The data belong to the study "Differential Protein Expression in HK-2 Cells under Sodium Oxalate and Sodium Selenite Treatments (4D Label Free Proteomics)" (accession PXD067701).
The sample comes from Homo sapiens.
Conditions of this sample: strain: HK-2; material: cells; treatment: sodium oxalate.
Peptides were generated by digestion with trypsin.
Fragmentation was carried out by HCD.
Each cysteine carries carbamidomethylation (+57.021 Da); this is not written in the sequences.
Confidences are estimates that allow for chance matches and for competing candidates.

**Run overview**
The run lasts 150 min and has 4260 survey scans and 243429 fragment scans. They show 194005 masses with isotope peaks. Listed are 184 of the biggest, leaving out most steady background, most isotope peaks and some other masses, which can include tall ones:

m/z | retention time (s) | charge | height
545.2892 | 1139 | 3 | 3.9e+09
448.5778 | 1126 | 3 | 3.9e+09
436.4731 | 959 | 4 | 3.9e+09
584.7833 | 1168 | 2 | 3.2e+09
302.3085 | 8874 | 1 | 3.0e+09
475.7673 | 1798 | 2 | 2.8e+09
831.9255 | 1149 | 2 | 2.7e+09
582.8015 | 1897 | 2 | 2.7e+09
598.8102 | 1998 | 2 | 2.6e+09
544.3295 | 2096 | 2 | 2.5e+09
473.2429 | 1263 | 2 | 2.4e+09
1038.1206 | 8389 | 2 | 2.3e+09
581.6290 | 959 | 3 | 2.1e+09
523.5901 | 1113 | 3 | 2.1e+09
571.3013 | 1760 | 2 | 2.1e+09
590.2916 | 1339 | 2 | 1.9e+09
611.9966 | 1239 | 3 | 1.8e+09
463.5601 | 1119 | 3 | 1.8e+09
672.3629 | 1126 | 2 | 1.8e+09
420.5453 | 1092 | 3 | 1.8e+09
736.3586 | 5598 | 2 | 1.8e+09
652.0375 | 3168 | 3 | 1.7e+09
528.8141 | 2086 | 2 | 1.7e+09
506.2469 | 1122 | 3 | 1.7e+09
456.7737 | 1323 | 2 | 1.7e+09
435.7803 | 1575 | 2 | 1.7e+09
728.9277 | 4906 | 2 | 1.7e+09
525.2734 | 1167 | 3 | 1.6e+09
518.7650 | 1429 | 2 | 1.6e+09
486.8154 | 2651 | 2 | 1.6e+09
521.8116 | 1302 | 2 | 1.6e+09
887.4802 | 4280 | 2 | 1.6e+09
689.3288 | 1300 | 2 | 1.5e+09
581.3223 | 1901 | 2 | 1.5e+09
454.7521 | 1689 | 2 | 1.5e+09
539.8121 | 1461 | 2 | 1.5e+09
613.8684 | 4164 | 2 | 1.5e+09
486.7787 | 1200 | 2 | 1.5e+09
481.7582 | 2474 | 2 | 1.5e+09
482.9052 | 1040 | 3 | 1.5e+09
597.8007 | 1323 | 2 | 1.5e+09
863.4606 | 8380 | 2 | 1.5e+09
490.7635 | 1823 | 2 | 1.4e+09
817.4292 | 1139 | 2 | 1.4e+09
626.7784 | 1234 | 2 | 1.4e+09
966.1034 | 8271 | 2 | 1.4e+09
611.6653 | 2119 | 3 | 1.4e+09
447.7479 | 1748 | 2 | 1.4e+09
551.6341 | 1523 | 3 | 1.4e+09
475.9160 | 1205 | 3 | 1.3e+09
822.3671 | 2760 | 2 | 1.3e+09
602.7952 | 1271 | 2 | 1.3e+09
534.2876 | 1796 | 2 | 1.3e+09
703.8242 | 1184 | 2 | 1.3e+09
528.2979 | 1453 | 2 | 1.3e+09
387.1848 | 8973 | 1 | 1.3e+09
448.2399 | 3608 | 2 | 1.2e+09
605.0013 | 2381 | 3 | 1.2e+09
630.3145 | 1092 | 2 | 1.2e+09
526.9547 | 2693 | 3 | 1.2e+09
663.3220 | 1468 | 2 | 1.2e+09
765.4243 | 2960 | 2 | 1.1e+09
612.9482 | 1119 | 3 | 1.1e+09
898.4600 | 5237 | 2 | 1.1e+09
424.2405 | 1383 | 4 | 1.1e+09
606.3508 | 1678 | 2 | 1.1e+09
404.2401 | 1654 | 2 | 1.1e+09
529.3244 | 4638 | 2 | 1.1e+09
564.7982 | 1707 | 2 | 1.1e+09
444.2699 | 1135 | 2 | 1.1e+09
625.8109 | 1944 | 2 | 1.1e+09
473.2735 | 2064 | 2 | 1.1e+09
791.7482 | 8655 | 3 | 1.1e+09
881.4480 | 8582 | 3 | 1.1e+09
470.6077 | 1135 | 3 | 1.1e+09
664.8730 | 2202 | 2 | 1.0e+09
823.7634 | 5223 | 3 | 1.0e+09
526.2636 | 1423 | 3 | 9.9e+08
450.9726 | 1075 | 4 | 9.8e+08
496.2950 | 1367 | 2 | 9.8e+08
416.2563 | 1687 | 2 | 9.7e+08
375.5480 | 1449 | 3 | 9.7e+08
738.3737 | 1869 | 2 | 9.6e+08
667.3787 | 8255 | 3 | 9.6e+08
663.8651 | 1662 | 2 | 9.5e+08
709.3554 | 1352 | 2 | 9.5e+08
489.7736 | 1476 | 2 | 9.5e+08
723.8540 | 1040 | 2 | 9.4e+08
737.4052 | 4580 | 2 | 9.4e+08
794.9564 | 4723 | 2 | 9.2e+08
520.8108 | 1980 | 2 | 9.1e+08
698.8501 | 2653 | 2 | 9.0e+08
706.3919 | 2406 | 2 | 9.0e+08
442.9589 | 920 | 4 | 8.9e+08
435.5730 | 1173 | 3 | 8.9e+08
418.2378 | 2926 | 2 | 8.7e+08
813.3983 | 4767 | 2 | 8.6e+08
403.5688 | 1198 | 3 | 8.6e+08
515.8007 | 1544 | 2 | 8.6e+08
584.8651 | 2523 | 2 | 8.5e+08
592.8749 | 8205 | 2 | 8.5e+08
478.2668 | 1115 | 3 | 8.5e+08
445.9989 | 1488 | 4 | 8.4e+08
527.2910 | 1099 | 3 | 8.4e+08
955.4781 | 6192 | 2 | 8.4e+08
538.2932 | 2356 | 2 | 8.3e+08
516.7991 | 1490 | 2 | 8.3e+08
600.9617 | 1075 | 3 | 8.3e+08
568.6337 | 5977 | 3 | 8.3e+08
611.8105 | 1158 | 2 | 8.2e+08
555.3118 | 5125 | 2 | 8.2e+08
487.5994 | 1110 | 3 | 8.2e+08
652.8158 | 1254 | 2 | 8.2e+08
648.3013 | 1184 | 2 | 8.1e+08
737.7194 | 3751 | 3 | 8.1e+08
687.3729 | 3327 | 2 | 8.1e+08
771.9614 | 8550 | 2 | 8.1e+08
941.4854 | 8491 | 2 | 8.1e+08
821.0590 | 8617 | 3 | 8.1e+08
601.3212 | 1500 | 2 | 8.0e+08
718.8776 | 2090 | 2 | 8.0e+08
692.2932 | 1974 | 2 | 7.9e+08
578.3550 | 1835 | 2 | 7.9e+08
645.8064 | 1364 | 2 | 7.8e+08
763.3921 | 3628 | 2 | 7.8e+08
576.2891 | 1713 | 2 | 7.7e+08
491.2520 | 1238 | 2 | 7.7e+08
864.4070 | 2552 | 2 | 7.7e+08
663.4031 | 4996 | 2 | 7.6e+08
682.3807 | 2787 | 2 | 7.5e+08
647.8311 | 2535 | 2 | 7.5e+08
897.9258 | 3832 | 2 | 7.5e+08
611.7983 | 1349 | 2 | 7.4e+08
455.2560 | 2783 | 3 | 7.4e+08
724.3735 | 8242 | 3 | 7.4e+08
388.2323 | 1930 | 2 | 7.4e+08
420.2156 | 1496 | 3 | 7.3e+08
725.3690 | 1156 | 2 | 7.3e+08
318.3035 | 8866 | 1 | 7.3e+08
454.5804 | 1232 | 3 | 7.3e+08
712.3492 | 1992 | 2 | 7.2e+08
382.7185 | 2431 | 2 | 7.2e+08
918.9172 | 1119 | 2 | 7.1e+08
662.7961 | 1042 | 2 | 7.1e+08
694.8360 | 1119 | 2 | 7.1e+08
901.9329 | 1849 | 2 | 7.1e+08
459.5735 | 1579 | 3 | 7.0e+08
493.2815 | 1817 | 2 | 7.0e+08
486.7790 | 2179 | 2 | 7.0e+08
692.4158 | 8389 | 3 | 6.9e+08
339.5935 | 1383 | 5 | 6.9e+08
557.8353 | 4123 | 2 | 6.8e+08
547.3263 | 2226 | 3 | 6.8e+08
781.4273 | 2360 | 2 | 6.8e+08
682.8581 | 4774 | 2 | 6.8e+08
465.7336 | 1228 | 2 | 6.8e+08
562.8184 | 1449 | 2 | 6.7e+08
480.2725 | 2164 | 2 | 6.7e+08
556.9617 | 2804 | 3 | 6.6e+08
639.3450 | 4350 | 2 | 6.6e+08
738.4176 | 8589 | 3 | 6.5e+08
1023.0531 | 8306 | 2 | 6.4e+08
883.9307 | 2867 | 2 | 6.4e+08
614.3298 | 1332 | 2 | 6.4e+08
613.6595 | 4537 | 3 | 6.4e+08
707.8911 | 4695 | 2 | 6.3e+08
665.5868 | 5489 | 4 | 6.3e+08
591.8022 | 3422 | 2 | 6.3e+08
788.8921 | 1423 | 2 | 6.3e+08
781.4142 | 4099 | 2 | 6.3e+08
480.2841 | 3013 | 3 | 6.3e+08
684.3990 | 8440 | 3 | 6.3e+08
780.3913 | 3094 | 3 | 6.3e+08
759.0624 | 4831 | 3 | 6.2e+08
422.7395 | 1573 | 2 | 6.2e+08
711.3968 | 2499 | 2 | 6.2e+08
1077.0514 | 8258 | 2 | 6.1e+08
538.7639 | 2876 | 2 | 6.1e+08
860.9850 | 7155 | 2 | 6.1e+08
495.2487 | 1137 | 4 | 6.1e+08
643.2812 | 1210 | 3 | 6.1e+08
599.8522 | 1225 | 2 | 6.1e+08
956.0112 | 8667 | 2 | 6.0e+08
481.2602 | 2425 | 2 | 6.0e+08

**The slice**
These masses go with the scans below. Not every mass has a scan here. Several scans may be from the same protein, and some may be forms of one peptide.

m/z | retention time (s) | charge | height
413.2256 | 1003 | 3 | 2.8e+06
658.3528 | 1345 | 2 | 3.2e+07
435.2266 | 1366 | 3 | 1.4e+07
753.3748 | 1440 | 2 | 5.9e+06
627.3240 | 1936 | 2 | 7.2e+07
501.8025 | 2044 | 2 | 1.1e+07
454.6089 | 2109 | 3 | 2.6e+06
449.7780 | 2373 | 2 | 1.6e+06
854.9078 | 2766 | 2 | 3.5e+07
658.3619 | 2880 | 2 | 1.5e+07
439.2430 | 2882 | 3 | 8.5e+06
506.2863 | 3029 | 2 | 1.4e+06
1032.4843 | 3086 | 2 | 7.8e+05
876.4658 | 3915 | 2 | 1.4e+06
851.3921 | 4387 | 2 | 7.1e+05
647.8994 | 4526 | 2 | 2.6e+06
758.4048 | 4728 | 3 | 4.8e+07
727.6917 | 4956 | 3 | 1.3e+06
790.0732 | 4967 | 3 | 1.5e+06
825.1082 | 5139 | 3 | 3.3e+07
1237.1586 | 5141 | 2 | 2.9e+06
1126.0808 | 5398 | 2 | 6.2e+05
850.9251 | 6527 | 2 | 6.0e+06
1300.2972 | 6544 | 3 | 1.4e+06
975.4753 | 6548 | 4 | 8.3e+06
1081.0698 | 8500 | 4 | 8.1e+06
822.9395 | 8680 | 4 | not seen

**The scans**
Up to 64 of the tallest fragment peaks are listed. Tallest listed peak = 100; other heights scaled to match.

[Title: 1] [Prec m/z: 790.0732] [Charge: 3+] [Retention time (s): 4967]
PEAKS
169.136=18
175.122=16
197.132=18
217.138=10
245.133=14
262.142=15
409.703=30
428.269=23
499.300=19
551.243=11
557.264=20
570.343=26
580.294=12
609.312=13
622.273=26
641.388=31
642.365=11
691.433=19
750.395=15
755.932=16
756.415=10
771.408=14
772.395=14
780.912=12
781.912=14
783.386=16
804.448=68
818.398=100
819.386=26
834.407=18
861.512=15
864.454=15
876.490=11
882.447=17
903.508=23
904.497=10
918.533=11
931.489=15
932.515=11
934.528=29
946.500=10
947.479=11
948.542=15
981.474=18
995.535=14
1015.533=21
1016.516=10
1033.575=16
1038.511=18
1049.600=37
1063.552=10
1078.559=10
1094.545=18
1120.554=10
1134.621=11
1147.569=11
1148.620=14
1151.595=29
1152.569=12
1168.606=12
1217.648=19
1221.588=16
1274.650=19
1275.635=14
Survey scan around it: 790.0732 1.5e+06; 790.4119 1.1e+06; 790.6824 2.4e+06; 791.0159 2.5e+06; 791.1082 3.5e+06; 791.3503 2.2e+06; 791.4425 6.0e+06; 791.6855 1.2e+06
Fragment ions:
  175.12 y1
  428.27 y4
  499.30 y5
  570.34 y6
  641.39 y7
  804.45 y8
  903.51 y9
  1063.55 y10
  1120.55 y11
  1217.65 y12
  609.31 y12(2+)
  1274.65 y13
  834.41 b7
  981.47 b8
  1094.55 b9
  1151.60 b10
Sequence: WEHNPAVFLGPGCVYAAAPVGR (confidence 0.99)
Source protein: Atrial natriuretic peptide receptor 1 (NPR1, P16066)

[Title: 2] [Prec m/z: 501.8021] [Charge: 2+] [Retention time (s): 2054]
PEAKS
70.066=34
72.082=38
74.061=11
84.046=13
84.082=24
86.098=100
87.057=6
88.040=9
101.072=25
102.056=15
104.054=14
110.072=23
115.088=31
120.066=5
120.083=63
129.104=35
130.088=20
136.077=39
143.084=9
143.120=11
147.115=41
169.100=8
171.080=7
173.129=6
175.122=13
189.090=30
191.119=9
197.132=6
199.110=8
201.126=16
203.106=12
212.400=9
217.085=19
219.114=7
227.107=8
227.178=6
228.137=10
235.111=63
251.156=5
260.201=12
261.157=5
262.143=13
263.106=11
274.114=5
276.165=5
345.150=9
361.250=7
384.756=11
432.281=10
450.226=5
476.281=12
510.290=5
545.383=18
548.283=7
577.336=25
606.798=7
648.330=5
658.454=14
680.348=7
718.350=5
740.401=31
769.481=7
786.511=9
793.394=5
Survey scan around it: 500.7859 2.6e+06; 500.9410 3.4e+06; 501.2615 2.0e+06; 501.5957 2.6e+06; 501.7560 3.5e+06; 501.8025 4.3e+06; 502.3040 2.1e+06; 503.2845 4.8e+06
Fragment ions:
  147.12 y1
  260.20 y2
  361.25 y3
  432.28 y4
  545.38 y5
  658.45 y6
  786.51 y7
  217.09 b2
  345.15 b3
  129.10 y1-18
  130.09 y1-17
  769.48 y7-17
  384.76 y7-18(2+)
  189.09 a2
  74.06 immonium T
  84.05 immonium E-18
  84.08 immonium K-17
  86.10 immonium L/I
  101.07 immonium Q
  102.06 immonium E
Sequence: SEQILATLK (confidence 0.99)
Source protein: Pre-mRNA-processing factor 19 (PRPF19, Q9UMS4)

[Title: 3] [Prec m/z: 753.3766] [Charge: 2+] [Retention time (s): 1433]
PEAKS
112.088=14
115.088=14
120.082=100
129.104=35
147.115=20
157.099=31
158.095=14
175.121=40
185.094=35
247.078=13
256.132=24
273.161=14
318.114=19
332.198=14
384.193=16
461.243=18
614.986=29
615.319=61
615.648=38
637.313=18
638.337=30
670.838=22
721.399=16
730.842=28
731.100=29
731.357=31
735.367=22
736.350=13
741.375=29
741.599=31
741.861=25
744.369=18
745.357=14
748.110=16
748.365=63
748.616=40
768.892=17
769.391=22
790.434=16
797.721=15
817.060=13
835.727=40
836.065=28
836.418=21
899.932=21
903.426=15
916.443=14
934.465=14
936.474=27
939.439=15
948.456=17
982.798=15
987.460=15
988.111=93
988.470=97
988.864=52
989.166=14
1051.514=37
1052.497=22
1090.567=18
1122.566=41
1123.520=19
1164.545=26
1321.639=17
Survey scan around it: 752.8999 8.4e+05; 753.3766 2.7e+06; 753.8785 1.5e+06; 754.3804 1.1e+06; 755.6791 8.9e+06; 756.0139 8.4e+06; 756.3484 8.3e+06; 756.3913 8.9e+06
Fragment ions:
  147.12 y1
  332.20 y3
  461.24 y4
  721.40 y6
  1051.51 y9
  1122.57 y10
  1321.64 y12
  185.09 b2
  256.13 b3
  384.19 b4
  129.10 y1-18
  157.10 a2
  744.37 precursor-18(2+)
  120.08 immonium F
Sequence: SPAQADSQFLENAK (confidence 0.98)
Source protein: Band 4.1-like protein 2 (EPB41L2, O43491)

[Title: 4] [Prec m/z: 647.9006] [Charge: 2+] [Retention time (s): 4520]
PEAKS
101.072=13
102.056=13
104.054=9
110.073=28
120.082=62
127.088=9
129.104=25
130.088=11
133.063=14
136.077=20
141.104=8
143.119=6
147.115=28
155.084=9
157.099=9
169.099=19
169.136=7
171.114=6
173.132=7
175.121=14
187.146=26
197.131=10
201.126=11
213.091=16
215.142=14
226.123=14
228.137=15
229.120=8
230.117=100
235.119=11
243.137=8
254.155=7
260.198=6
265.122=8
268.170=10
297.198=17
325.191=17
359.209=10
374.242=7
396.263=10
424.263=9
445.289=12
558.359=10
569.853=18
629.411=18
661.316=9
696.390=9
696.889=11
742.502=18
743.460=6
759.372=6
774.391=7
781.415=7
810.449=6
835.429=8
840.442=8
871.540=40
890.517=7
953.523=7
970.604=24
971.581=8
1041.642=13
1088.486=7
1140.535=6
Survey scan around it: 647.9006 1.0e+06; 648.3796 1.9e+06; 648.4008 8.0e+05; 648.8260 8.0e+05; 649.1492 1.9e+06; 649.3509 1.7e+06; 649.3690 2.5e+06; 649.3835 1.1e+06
Fragment ions:
  147.12 y1
  374.24 y3
  629.41 y6
  871.54 y8
  970.60 y9
  1041.64 y10
  569.85 y11(2+)
  157.10 b2
  254.16 b3
  325.19 b4
  424.26 b5
  130.09 y1-17
  129.10 a2
  297.20 a4
  396.26 a5
  226.12 internal GPA
  268.17 internal PAV
  101.07 immonium Q
  102.06 immonium E
Sequence: VGPAVELALAQVK (confidence 0.99)
Source protein: Atrial natriuretic peptide receptor 1 (NPR1, P16066)

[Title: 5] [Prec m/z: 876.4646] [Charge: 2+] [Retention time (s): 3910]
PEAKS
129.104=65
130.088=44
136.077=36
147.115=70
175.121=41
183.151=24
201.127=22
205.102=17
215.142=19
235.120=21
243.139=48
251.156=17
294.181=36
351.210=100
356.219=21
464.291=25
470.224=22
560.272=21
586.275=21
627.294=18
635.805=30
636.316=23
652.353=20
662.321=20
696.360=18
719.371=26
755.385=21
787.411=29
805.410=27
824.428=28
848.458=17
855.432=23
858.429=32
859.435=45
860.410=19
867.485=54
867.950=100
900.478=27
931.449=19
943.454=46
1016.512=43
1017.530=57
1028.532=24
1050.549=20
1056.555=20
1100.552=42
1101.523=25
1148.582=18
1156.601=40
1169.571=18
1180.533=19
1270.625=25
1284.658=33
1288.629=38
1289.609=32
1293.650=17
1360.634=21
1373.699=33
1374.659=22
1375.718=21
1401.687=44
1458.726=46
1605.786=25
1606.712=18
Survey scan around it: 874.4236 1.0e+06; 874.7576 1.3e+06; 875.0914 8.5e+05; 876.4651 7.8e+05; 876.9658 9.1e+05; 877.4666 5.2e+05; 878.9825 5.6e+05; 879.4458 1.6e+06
Fragment ions:
  147.12 y1
  294.18 y2
  351.21 y3
  464.29 y4
  1056.56 y9
  696.36 b6
  824.43 b7
  1100.55 b9
  1288.63 b11
  1401.69 b12
  1458.73 b13
  1605.79 b14
  129.10 y1-18
  130.09 y1-17
  1169.57 b10-18
  1270.63 b11-18
  635.81 b11-18(2+)
  867.95 precursor-17(2+)
Sequence: RPAELEQFESTIGFK (confidence 0.99)
Source protein: Band 4.1-like protein 2 (EPB41L2, O43491)

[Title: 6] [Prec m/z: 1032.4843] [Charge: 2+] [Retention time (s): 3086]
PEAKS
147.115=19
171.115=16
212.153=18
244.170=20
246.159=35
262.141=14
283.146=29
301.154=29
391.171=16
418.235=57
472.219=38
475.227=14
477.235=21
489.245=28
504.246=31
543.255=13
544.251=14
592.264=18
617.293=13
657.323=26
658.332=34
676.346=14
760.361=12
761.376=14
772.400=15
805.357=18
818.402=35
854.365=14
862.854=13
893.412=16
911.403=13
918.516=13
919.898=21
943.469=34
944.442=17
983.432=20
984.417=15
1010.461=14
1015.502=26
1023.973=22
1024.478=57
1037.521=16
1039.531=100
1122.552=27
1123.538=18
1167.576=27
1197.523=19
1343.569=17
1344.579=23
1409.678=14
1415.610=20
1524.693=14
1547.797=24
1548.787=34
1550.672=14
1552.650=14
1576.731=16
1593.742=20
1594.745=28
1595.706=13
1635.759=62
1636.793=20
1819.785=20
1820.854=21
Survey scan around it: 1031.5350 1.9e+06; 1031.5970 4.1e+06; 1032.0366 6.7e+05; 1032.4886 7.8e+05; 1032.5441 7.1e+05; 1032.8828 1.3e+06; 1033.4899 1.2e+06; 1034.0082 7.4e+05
Fragment ions:
  147.12 y1
  262.14 y2
  477.24 y4
  592.26 y5
  854.37 y7
  1197.52 y10
  1344.58 y11
  1415.61 y12
  1552.65 y13
  805.36 y14(2+)
  1819.79 y16-18
  893.41 b16-17(2+)
  1023.97 precursor-17(2+)
Sequence: ILNNGHAFN[Deamidated]VEFDDSQDK (confidence 0.85); else anything else (confidence 0.15)
Source protein: Carbonic anhydrase 2 (CA2, P00918)

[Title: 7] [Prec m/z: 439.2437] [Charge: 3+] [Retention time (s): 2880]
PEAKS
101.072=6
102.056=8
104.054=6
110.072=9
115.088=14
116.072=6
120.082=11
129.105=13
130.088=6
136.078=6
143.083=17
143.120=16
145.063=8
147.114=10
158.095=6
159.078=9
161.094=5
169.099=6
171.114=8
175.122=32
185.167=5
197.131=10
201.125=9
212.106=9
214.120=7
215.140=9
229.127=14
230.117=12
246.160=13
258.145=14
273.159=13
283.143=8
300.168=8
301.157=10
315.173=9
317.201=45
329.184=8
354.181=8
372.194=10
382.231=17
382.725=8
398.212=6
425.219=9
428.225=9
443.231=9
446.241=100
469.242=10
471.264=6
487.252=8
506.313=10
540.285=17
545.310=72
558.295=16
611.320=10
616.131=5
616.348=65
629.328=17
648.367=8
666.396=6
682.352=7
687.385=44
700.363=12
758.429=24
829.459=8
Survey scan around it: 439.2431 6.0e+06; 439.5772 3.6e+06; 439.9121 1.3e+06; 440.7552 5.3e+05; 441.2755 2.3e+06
Fragment ions:
  175.12 y1
  246.16 y2
  317.20 y3
  446.24 y4
  545.31 y5
  273.16 y5(2+)
  616.35 y6
  687.39 y7
  758.43 y8
  829.46 y9
  145.06 b2
  258.15 b3
  329.18 b4
  487.25 b6
  558.30 b7
  629.33 b8
  700.36 b9
  158.10 y1-17
  229.13 y2-17
  300.17 y3-17
  428.23 y4-18
  398.21 b5-18
  469.24 b6-18
  540.29 b7-18
  611.32 b8-18
  682.35 b9-18
  115.09 internal AA-28
  143.08 internal AA
  143.12 internal GI-28
  159.08 internal AS
  171.11 internal GI
  212.11 internal ASA-18
  214.12 internal AAA
  230.12 internal ASA
  102.06 immonium E
Sequence: SGIASAAAAAVEAAR (confidence 0.99)
Source protein: Nicotinate-nucleotide pyrophosphorylase [carboxylating] (QPRT, Q15274)

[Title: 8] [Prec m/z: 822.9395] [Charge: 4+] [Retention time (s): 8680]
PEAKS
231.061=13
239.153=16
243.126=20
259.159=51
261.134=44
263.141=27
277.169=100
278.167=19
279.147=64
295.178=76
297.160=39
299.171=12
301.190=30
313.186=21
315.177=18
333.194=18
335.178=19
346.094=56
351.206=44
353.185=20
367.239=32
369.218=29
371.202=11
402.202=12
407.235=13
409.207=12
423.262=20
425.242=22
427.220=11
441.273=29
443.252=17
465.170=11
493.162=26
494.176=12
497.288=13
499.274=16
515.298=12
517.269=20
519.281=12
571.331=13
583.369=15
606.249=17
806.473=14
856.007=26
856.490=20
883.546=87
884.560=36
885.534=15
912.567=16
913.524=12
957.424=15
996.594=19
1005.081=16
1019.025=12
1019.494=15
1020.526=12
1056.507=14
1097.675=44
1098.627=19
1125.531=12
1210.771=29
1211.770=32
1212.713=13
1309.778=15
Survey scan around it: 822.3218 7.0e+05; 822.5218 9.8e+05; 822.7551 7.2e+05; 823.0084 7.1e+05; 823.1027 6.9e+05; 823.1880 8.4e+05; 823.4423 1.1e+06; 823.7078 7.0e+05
Fragment ions:
  301.19 y3
  883.55 y8
  1097.68 y10
  1210.77 y11
  806.47 y15(2+)
  856.01 y16(2+)
  912.57 y17(2+)
  1005.08 y19(2+)
  231.06 b2
  346.09 b3
  493.16 b4
  606.25 b5
  996.59 y19-17(2+)
  299.17 internal LGQ
  402.20 internal VSSQ
  583.37 internal PLMLK
  1211.77 y11+i
Sequence: DDDFLGGAECSLGQIVSSQVLTLPLMLKPGK (confidence 0.90)
Source protein: Copine-1 (CPNE1, Q99829)

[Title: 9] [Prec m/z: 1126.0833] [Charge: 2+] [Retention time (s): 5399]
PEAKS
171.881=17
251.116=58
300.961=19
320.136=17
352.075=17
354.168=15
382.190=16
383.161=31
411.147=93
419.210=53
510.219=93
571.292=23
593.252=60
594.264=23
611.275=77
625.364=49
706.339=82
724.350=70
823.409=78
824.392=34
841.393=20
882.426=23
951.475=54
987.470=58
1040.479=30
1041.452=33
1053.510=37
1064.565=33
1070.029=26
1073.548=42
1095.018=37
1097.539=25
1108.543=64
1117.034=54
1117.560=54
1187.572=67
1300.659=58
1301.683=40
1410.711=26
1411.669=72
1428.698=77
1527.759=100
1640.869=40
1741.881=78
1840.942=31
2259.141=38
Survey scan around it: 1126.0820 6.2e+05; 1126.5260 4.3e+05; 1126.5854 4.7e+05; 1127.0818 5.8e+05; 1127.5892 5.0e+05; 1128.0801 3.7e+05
Fragment ions:
  625.36 y5
  987.47 y8
  1187.57 y10
  1300.66 y11
  1428.70 y12
  1527.76 y13
  1640.87 y14
  1741.88 y15
  251.12 b2
  411.15 b3
  510.22 b4
  724.35 b6
  823.41 b7
  951.48 b8
  1064.57 b9
  882.43 b15(2+)
  1410.71 y12-18
  1411.67 y12-17
  593.25 b5-18
  706.34 b6-18
  1117.56 precursor-17(2+)
Sequence: [Acetyl]-AHCVTLVQLSISCDHLIDK (confidence 0.99)
Source protein: Copine-1 (CPNE1, Q99829)

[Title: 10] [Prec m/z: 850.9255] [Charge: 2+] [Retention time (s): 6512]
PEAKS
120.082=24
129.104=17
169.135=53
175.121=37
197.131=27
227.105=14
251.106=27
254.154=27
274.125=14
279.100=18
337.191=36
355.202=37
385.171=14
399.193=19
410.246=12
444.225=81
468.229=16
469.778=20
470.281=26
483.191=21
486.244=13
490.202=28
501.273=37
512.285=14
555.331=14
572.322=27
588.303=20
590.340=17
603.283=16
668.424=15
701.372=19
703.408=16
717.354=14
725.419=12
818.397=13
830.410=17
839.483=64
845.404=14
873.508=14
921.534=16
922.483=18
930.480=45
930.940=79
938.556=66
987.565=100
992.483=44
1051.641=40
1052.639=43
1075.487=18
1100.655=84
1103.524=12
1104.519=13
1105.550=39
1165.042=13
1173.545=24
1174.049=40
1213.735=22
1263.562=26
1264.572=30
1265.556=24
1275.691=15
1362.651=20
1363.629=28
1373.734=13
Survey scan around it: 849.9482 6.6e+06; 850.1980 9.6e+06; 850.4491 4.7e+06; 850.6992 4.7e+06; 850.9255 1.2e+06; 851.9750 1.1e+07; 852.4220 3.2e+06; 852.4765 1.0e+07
Fragment ions:
  501.27 y4
  588.30 y5
  717.35 y6
  845.40 y7
  992.48 y8
  1105.55 y9
  1275.69 y11
  279.10 b2
  483.19 b4
  129.10 y1-18
  251.11 a2
  120.08 immonium F
Sequence: DYFGLLFQESPEQK (confidence 0.90)
Source protein: Band 4.1-like protein 2 (EPB41L2, O43491)

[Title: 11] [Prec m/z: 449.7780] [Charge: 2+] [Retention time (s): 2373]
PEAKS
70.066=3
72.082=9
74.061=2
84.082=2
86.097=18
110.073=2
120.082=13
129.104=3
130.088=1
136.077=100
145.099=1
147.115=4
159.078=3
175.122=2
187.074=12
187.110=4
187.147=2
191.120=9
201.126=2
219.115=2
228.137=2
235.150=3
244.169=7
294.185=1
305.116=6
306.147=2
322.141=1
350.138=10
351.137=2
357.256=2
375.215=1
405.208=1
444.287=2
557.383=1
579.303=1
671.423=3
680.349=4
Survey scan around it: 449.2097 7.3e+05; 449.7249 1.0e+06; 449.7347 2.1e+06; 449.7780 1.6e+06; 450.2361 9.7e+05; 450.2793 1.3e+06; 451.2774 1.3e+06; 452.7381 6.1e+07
Fragment ions:
  147.12 y1
  357.26 y3
  444.29 y4
  228.14 b3
  129.10 y1-18
  130.09 y1-17
  70.07 immonium P
  84.08 immonium K-17
  86.10 immonium L/I
Sequence: GGLNLSPLK (confidence 0.60); else anything else (confidence 0.40)
Source protein: Protein CMSS1 (CMSS1, Q9BQ75), if the peptide is right

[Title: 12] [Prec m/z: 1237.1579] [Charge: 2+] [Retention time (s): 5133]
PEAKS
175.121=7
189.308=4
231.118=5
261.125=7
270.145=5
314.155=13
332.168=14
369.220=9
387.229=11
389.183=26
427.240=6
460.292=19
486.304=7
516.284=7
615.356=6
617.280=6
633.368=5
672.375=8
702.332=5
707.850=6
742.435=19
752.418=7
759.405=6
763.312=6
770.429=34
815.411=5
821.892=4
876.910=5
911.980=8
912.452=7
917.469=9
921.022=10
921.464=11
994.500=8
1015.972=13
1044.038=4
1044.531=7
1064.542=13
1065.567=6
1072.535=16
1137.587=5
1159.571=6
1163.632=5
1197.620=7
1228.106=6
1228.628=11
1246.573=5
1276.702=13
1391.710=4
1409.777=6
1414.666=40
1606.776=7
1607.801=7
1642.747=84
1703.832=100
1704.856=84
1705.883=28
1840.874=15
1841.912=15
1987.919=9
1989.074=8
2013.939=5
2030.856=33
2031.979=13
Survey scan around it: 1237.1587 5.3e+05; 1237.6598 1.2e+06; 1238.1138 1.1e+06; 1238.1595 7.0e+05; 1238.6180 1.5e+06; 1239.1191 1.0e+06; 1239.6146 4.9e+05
Fragment ions:
  175.12 y1
  460.29 y4
  672.38 y6
  759.41 y7
  917.47 y9
  1064.54 y10
  1163.63 y11
  1276.70 y12
  1391.71 y13
  1703.83 y16
  994.50 y18(2+)
  1044.04 y19(2+)
  387.23 b4
  486.30 b5
  633.37 b6
  770.43 b7
  1197.62 b11
  1409.78 b13
  911.98 y17-18(2+)
  912.45 y17-17(2+)
  270.15 b3-18
  369.22 b4-18
  615.36 b6-18
  752.42 b7-18
  742.44 a7
  1228.63 precursor-17(2+)
  1044.53 y19(2+)+i
Sequence: VTSVVFHPSQDLVFSASPDATIR (confidence 0.99)
Source protein: Pre-mRNA-processing factor 19 (PRPF19, Q9UMS4)

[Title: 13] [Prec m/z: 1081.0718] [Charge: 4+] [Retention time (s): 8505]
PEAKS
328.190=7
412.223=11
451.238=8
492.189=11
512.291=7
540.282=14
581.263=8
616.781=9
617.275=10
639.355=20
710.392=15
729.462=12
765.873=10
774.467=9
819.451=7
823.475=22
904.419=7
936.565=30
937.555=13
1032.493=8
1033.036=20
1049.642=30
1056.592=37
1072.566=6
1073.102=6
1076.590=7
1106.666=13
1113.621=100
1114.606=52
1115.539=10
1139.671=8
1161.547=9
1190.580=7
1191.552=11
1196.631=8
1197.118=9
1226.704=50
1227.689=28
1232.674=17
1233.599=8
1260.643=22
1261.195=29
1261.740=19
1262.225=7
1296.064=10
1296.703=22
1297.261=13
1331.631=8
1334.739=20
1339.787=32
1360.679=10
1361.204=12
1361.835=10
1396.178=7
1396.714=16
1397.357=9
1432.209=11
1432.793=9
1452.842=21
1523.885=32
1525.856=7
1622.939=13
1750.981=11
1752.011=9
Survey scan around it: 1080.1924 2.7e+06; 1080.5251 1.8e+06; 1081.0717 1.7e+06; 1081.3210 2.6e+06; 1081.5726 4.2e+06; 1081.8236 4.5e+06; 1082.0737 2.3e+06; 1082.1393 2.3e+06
Fragment ions:
  729.46 y7
  1334.74 y12
  328.19 b3
  904.42 b8
  1331.63 b12
Sequence: VEVECSSLQEAVQAAEAGADLVLLDNFKPEELHPTATVLK (confidence 0.60); else anything else (confidence 0.40)
Source protein: Nicotinate-nucleotide pyrophosphorylase [carboxylating] (QPRT, Q15274), if the peptide is right

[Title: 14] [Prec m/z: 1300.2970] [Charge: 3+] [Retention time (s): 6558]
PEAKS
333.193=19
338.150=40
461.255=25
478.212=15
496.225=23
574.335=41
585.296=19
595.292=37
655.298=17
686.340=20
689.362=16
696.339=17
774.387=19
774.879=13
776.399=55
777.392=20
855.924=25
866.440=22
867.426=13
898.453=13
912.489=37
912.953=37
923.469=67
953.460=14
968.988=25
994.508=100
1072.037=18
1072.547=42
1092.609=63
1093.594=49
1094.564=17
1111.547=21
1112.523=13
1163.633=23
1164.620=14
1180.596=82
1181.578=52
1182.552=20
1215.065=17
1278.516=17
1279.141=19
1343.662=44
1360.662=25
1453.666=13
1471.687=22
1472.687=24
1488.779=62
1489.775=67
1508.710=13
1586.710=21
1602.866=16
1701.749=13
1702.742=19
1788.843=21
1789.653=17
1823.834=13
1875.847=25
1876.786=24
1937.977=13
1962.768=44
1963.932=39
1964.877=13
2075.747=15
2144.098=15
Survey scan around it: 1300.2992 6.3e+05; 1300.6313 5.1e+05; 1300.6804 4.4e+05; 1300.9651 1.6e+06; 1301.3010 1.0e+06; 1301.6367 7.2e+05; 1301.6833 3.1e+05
Fragment ions:
  333.19 y3
  461.26 y4
  574.34 y5
  689.36 y6
  776.40 y7
  923.47 y8
  994.51 y9
  1180.60 y10
  1343.66 y11
  1471.69 y12
  1586.71 y13
  1701.75 y14
  1875.85 y16
  338.15 b3
  496.23 b5
  595.29 b6
  696.34 b7
  866.44 b9
  953.46 b10
  774.39 b16(2+)
  855.92 b17(2+)
  968.99 b19(2+)
  1453.67 y12-18
  1508.71 y27-17(2+)
  478.21 b5-18
  1472.69 y12+i
  1702.74 y14+i
Sequence: AHESAVTGLSLHATGDYLLSSSDDQYWAFSDIQTGR (confidence 0.99)
Source protein: Pre-mRNA-processing factor 19 (PRPF19, Q9UMS4)
Likely also present: GTGLQPGEEELPDIAPPLVTPDEPK/2 at m/z 1300.18, with y5 585.30, y6 686.34, y10 1092.61, b11 1111.55

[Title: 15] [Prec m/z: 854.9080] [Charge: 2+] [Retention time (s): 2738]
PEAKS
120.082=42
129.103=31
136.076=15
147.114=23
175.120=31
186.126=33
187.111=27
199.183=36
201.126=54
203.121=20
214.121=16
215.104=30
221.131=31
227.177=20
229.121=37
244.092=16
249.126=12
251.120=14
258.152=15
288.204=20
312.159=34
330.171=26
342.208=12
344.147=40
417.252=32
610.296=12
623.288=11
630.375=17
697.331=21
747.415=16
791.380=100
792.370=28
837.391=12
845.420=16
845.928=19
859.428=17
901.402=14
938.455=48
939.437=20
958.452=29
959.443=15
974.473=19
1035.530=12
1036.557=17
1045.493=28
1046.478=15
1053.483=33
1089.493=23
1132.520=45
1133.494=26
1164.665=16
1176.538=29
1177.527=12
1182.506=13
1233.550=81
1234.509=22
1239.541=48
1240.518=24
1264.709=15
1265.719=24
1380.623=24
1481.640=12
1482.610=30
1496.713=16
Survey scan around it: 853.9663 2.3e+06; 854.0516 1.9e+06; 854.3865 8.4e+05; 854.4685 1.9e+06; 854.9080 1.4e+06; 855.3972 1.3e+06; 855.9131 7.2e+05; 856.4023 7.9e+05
Fragment ions:
  175.12 y1
  623.29 y5
  791.38 y7
  938.46 y8
  1053.48 y9
  1182.51 y10
  1239.54 y11
  1482.61 y13
  227.18 b2
  342.21 b3
  258.15 y2-18
  901.40 b8-17
  199.18 a2
  120.08 immonium F
Sequence: ILDQGEDFPASEMTR (confidence 0.99)
Source protein: Endoplasmic reticulum resident protein 29 (ERP29, P30040)

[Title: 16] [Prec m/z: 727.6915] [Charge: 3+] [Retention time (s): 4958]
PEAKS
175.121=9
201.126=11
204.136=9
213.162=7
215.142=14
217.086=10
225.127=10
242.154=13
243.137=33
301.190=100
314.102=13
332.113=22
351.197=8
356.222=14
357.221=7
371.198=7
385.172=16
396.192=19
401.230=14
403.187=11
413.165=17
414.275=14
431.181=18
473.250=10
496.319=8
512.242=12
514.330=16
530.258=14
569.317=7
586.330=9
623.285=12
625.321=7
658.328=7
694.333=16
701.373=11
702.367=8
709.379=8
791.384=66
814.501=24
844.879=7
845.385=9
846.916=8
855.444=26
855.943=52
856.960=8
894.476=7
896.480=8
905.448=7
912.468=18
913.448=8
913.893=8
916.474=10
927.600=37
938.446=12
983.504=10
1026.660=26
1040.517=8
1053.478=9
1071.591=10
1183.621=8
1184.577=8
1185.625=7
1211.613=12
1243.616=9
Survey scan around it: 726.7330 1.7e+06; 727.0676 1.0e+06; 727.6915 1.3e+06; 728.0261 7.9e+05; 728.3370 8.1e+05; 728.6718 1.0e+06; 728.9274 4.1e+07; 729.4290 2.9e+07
Fragment ions:
  175.12 y1
  623.29 y5
  694.33 y6
  791.38 y7
  396.19 y7(2+)
  938.45 y8
  1053.48 y9
  473.25 b4
  586.33 b5
  1243.62 b11
  569.32 b5-17
Sequence: IMGK[Carbamyl]ILDQGEDFPASEMTR (confidence 0.35); else [Carbamyl]-IMGKILDQGEDFPASEMTR (confidence 0.05); else anything else (confidence 0.60)
Source protein: Endoplasmic reticulum resident protein 29 (ERP29, P30040), if the peptide is right

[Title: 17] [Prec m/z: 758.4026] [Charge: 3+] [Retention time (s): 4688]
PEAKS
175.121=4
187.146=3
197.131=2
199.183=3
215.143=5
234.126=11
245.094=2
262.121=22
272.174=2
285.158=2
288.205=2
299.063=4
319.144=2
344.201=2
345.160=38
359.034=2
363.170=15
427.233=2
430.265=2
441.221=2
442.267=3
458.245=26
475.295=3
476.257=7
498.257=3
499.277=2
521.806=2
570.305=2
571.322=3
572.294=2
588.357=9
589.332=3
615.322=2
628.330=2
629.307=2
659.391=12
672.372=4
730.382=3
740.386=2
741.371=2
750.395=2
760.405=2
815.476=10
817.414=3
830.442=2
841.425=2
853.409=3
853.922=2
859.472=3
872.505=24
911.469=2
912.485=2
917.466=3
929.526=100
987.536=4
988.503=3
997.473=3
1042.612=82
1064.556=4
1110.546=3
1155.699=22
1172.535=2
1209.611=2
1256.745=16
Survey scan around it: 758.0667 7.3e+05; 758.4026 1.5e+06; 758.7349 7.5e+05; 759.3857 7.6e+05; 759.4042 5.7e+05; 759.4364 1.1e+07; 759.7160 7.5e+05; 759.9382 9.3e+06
Against scan 12, this peptide measures about 200.12 Da lighter. Shared peaks include that scan's y1, y6, y9 and y10. Shifted by that mass: scan 12's b7 to 570.31 (b5 here).
Fragment ions:
  175.12 y1
  288.21 y2
  672.37 y6
  830.44 y8
  917.47 y9
  1064.56 y10
  760.41 y14(2+)
  570.31 b5
  997.47 b9
  1110.55 b10
  1209.61 b11
  841.43 b16-17(2+)
Sequence: SVVFHPSQDLVFSASPDATIR (confidence 0.75); else anything else (confidence 0.25)
Source protein: Pre-mRNA-processing factor 19 (PRPF19, Q9UMS4), if the peptide is right

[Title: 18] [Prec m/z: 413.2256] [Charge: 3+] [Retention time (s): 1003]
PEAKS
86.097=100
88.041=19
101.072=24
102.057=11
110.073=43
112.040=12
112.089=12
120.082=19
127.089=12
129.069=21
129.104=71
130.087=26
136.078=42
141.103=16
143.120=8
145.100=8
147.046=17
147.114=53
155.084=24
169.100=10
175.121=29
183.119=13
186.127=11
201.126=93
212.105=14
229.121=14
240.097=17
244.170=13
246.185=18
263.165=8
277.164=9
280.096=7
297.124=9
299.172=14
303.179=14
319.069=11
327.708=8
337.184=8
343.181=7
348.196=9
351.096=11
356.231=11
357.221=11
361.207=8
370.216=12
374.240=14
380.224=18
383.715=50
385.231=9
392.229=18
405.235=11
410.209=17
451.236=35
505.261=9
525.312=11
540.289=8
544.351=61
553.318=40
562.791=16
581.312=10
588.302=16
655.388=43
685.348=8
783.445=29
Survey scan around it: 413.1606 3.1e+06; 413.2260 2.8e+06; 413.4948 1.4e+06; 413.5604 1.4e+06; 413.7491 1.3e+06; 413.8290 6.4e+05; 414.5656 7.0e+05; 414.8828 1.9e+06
Fragment ions:
  175.12 y1
  451.24 y3
  588.30 y4
  685.35 y5
  343.18 y5(2+)
  562.79 y9(2+)
  229.12 b2
  385.23 b3
  553.32 b5
  277.16 b5(2+)
  201.13 a2
  86.10 immonium L/I
  88.04 immonium D
  102.06 immonium E
  110.07 immonium H
  112.09 immonium R-17
  120.08 immonium F
Sequence: IDRPAPHFER (confidence 0.60); else anything else (confidence 0.40)
Source protein: Band 4.1-like protein 2 (EPB41L2, O43491) (or a close relative), if the peptide is right

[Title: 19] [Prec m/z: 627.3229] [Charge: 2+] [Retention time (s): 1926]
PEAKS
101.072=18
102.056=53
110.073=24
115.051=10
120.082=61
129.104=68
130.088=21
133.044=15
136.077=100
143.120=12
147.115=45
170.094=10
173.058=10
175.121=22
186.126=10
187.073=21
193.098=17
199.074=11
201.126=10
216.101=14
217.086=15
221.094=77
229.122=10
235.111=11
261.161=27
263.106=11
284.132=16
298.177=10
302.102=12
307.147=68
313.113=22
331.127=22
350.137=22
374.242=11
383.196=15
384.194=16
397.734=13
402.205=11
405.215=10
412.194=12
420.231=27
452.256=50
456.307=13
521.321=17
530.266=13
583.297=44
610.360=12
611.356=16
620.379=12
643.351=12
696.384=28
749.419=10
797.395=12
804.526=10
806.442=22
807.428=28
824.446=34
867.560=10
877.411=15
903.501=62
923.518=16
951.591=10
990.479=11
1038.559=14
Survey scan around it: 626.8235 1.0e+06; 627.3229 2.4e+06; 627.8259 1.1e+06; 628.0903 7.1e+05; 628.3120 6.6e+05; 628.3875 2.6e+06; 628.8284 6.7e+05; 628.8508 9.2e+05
Fragment ions:
  147.12 y1
  307.15 y2
  420.23 y3
  583.30 y4
  696.38 y5
  824.45 y6
  923.52 y7
  1038.56 y8
  115.05 b2
  216.10 b3
  331.13 b4
  129.10 y1-18
  130.09 y1-17
  807.43 y6-17
  313.11 b4-18
  412.19 b5-18
  405.22 internal QIY
  101.07 immonium Q
  133.04 immonium C(cam)
  136.08 immonium Y
Sequence: GGTDVQIYICK (confidence 0.99)
Source protein: Pre-mRNA-processing factor 19 (PRPF19, Q9UMS4)

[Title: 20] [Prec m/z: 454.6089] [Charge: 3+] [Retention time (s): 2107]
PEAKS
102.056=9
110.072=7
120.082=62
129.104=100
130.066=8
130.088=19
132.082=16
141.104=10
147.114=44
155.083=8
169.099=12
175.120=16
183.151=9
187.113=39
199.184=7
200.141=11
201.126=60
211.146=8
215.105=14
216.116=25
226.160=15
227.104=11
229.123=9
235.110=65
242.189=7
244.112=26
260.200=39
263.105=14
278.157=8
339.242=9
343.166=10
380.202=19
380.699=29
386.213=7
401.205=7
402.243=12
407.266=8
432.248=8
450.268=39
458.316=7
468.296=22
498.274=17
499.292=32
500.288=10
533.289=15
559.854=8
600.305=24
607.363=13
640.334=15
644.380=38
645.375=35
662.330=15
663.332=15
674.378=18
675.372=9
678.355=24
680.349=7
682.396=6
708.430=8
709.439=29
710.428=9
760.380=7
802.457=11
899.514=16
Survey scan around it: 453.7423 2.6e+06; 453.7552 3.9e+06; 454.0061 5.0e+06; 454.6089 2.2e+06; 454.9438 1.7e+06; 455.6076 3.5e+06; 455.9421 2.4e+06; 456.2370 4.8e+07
Fragment ions:
  147.11 y1
  402.24 y4
  499.29 y5
  709.44 y7
  559.85 y11(2+)
  244.11 b2
  129.10 y1-18
  130.09 y1-17
  200.14 y2-18
  201.13 y2-17
  644.38 y12-17(2+)
  216.12 a2
  339.24 internal PLK
Sequence: GWAPLKPLPPSAK (confidence 0.80); else anything else (confidence 0.20)
Source protein: Copine-1 (CPNE1, Q99829), if the peptide is right

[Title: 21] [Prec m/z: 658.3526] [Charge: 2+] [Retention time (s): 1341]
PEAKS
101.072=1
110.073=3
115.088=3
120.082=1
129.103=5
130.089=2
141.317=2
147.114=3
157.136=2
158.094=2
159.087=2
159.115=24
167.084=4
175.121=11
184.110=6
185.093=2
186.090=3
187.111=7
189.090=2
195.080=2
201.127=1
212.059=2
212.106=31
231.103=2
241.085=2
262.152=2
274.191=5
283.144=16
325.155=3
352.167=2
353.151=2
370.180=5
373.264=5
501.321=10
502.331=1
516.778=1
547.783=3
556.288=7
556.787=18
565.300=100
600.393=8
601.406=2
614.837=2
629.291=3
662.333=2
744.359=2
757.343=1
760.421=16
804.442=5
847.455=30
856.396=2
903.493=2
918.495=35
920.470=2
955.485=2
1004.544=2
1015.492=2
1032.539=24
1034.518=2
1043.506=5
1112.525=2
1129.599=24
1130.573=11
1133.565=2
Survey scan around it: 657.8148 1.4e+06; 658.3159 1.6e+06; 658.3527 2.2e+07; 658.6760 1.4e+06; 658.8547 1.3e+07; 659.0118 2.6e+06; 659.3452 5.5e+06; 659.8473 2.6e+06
Fragment ions:
  175.12 y1
  274.19 y2
  373.26 y3
  501.32 y4
  600.39 y5
  760.42 y6
  847.46 y7
  918.50 y8
  1032.54 y9
  516.78 y9(2+)
  1129.60 y10
  565.30 y10(2+)
  614.84 y11(2+)
  187.11 b2
  158.09 y1-17
  556.29 y10-18(2+)
  556.79 y10-17(2+)
  159.12 a2
  184.11 internal PN-28
  186.09 internal NA
  212.11 internal PN
  283.14 internal PNA
  370.18 internal PNAS
  101.07 immonium Q
Sequence: SVPNASCVQVVR (confidence 0.99)
Source protein: Pre-mRNA-processing factor 19 (PRPF19, Q9UMS4)

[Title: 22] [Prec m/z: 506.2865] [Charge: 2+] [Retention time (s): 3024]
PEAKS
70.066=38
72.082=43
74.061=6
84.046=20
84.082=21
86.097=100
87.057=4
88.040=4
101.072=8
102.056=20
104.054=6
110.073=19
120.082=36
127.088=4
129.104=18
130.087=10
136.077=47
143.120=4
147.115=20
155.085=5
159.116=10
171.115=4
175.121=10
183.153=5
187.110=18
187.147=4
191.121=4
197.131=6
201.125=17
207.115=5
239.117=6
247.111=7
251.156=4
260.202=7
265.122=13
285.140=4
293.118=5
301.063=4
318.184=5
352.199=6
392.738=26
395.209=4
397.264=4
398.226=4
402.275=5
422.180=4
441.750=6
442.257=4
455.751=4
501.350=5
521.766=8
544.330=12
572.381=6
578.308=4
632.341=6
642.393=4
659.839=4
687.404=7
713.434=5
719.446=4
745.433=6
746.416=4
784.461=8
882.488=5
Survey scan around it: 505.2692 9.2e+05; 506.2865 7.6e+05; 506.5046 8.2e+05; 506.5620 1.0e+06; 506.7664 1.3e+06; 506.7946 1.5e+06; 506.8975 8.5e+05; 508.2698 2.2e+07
Fragment ions:
  147.12 y1
  402.28 y4
  501.35 y5
  572.38 y6
  719.45 y7
  441.75 y8(2+)
  293.12 b2
  129.10 y1-18
  130.09 y1-17
  201.13 y2-17
  422.18 b3-18
  102.06 a1
  265.12 a2
  143.12 internal AV-28
  171.12 internal AV
  318.18 internal FAV
  72.08 immonium V
  84.05 immonium E-18
  84.08 immonium K-17
  86.10 immonium L/I
  120.08 immonium F
  136.08 immonium Y
Sequence: EYFAVLAAK (confidence 0.85); else anything else (confidence 0.15)
Source protein: Small ribosomal subunit protein uS10m (MRPS10, P82664)

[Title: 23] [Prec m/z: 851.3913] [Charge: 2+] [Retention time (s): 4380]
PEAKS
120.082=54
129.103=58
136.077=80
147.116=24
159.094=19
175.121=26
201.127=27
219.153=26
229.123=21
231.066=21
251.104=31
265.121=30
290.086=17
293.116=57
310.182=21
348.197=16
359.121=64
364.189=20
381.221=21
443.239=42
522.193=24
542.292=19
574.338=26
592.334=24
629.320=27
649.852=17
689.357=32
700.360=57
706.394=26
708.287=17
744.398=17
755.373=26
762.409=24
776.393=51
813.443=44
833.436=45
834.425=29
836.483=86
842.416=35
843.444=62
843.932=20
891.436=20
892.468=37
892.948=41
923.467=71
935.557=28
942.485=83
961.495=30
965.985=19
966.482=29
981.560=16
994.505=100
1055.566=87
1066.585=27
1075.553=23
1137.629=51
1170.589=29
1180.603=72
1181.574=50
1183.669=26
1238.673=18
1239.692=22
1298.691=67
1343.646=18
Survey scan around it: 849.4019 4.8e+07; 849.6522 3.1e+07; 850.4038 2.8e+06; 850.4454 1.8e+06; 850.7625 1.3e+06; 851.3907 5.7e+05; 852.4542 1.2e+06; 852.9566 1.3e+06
Against scan 14, the neutral mass is about 2197.10 Da lighter. The peaks in common include scan 14's y5, y6, y7, y8, y9, y10 and y11.
Fragment ions:
  175.12 y1
  574.34 y5
  689.36 y6
  776.39 y7
  923.47 y8
  994.51 y9
  1180.60 y10
  1343.65 y11
  231.07 b2
  359.12 b3
  522.19 b4
  443.24 y4-18
  120.08 immonium F
  136.08 immonium Y
  159.09 immonium W
Sequence: DDQYWAFSDIQTGR (confidence 0.99)
Source protein: Pre-mRNA-processing factor 19 (PRPF19, Q9UMS4)

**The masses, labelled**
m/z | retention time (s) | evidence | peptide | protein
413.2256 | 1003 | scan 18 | IDRPAPHFER (uncertain) | EPB41L2 (or a close relative), if the peptide is right
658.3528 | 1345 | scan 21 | SVPNASCVQVVR | PRPF19
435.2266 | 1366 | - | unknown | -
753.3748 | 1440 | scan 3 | SPAQADSQFLENAK | EPB41L2
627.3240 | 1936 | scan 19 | GGTDVQIYICK | PRPF19
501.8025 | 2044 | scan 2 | SEQILATLK | PRPF19
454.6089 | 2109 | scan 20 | GWAPLKPLPPSAK (uncertain) | CPNE1, if the peptide is right
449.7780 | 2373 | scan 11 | GGLNLSPLK (uncertain) | CMSS1, if the peptide is right
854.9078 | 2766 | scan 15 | ILDQGEDFPASEMTR | ERP29
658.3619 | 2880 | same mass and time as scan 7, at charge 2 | SGIASAAAAAVEAAR | QPRT
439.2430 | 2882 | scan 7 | SGIASAAAAAVEAAR | QPRT
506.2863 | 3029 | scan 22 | EYFAVLAAK | MRPS10
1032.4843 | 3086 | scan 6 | ILNNGHAFN[Deamidated]VEFDDSQDK | CA2
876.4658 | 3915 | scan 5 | RPAELEQFESTIGFK | EPB41L2
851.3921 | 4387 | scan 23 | DDQYWAFSDIQTGR | PRPF19
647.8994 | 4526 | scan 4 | VGPAVELALAQVK | NPR1
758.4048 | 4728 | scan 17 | SVVFHPSQDLVFSASPDATIR (uncertain) | PRPF19, if the peptide is right
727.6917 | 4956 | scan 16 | IMGK[Carbamyl]ILDQGEDFPASEMTR (only a guess) | ERP29, if the peptide is right
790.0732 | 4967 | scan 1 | WEHNPAVFLGPGCVYAAAPVGR | NPR1
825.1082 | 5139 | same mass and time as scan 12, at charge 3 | VTSVVFHPSQDLVFSASPDATIR | PRPF19
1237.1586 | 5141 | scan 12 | VTSVVFHPSQDLVFSASPDATIR | PRPF19
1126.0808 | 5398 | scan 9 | [Acetyl]-AHCVTLVQLSISCDHLIDK | CPNE1
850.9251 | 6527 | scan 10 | DYFGLLFQESPEQK | EPB41L2
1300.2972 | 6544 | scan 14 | AHESAVTGLSLHATGDYLLSSSDDQYWAFSDIQTGR | PRPF19
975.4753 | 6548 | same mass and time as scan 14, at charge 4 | AHESAVTGLSLHATGDYLLSSSDDQYWAFSDIQTGR | PRPF19
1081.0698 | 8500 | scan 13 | VEVECSSLQEAVQAAEAGADLVLLDNFKPEELHPTATVLK (uncertain) | QPRT, if the peptide is right
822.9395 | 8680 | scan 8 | DDDFLGGAECSLGQIVSSQVLTLPLMLKPGK | CPNE1

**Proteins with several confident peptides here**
- Scans 1 and 4: 2 peptides of Atrial natriuretic peptide receptor 1 (NPR1, P16066). These scans cover residues 55-67 and 106-127 of its 1061 residues.
- Scans 2, 12, 14, 19, 21 and 23: 6 peptides of Pre-mRNA-processing factor 19 (PRPF19, Q9UMS4). These scans cover residues 253-261, 267-289, 292-339 and 453-463 of its 504 residues. Scan 17 may belong here too.
- Scans 3, 5 and 10: 3 peptides of Band 4.1-like protein 2 (EPB41L2, O43491). These scans cover residues 257-270, 386-399 and 460-474 of its 1005 residues. Scan 18 may belong here too.
- Scans 8 and 9: 2 peptides of Copine-1 (CPNE1, Q99829). These scans cover residues 2-20 and 90-120 of its 537 residues. Scan 20 may belong here too.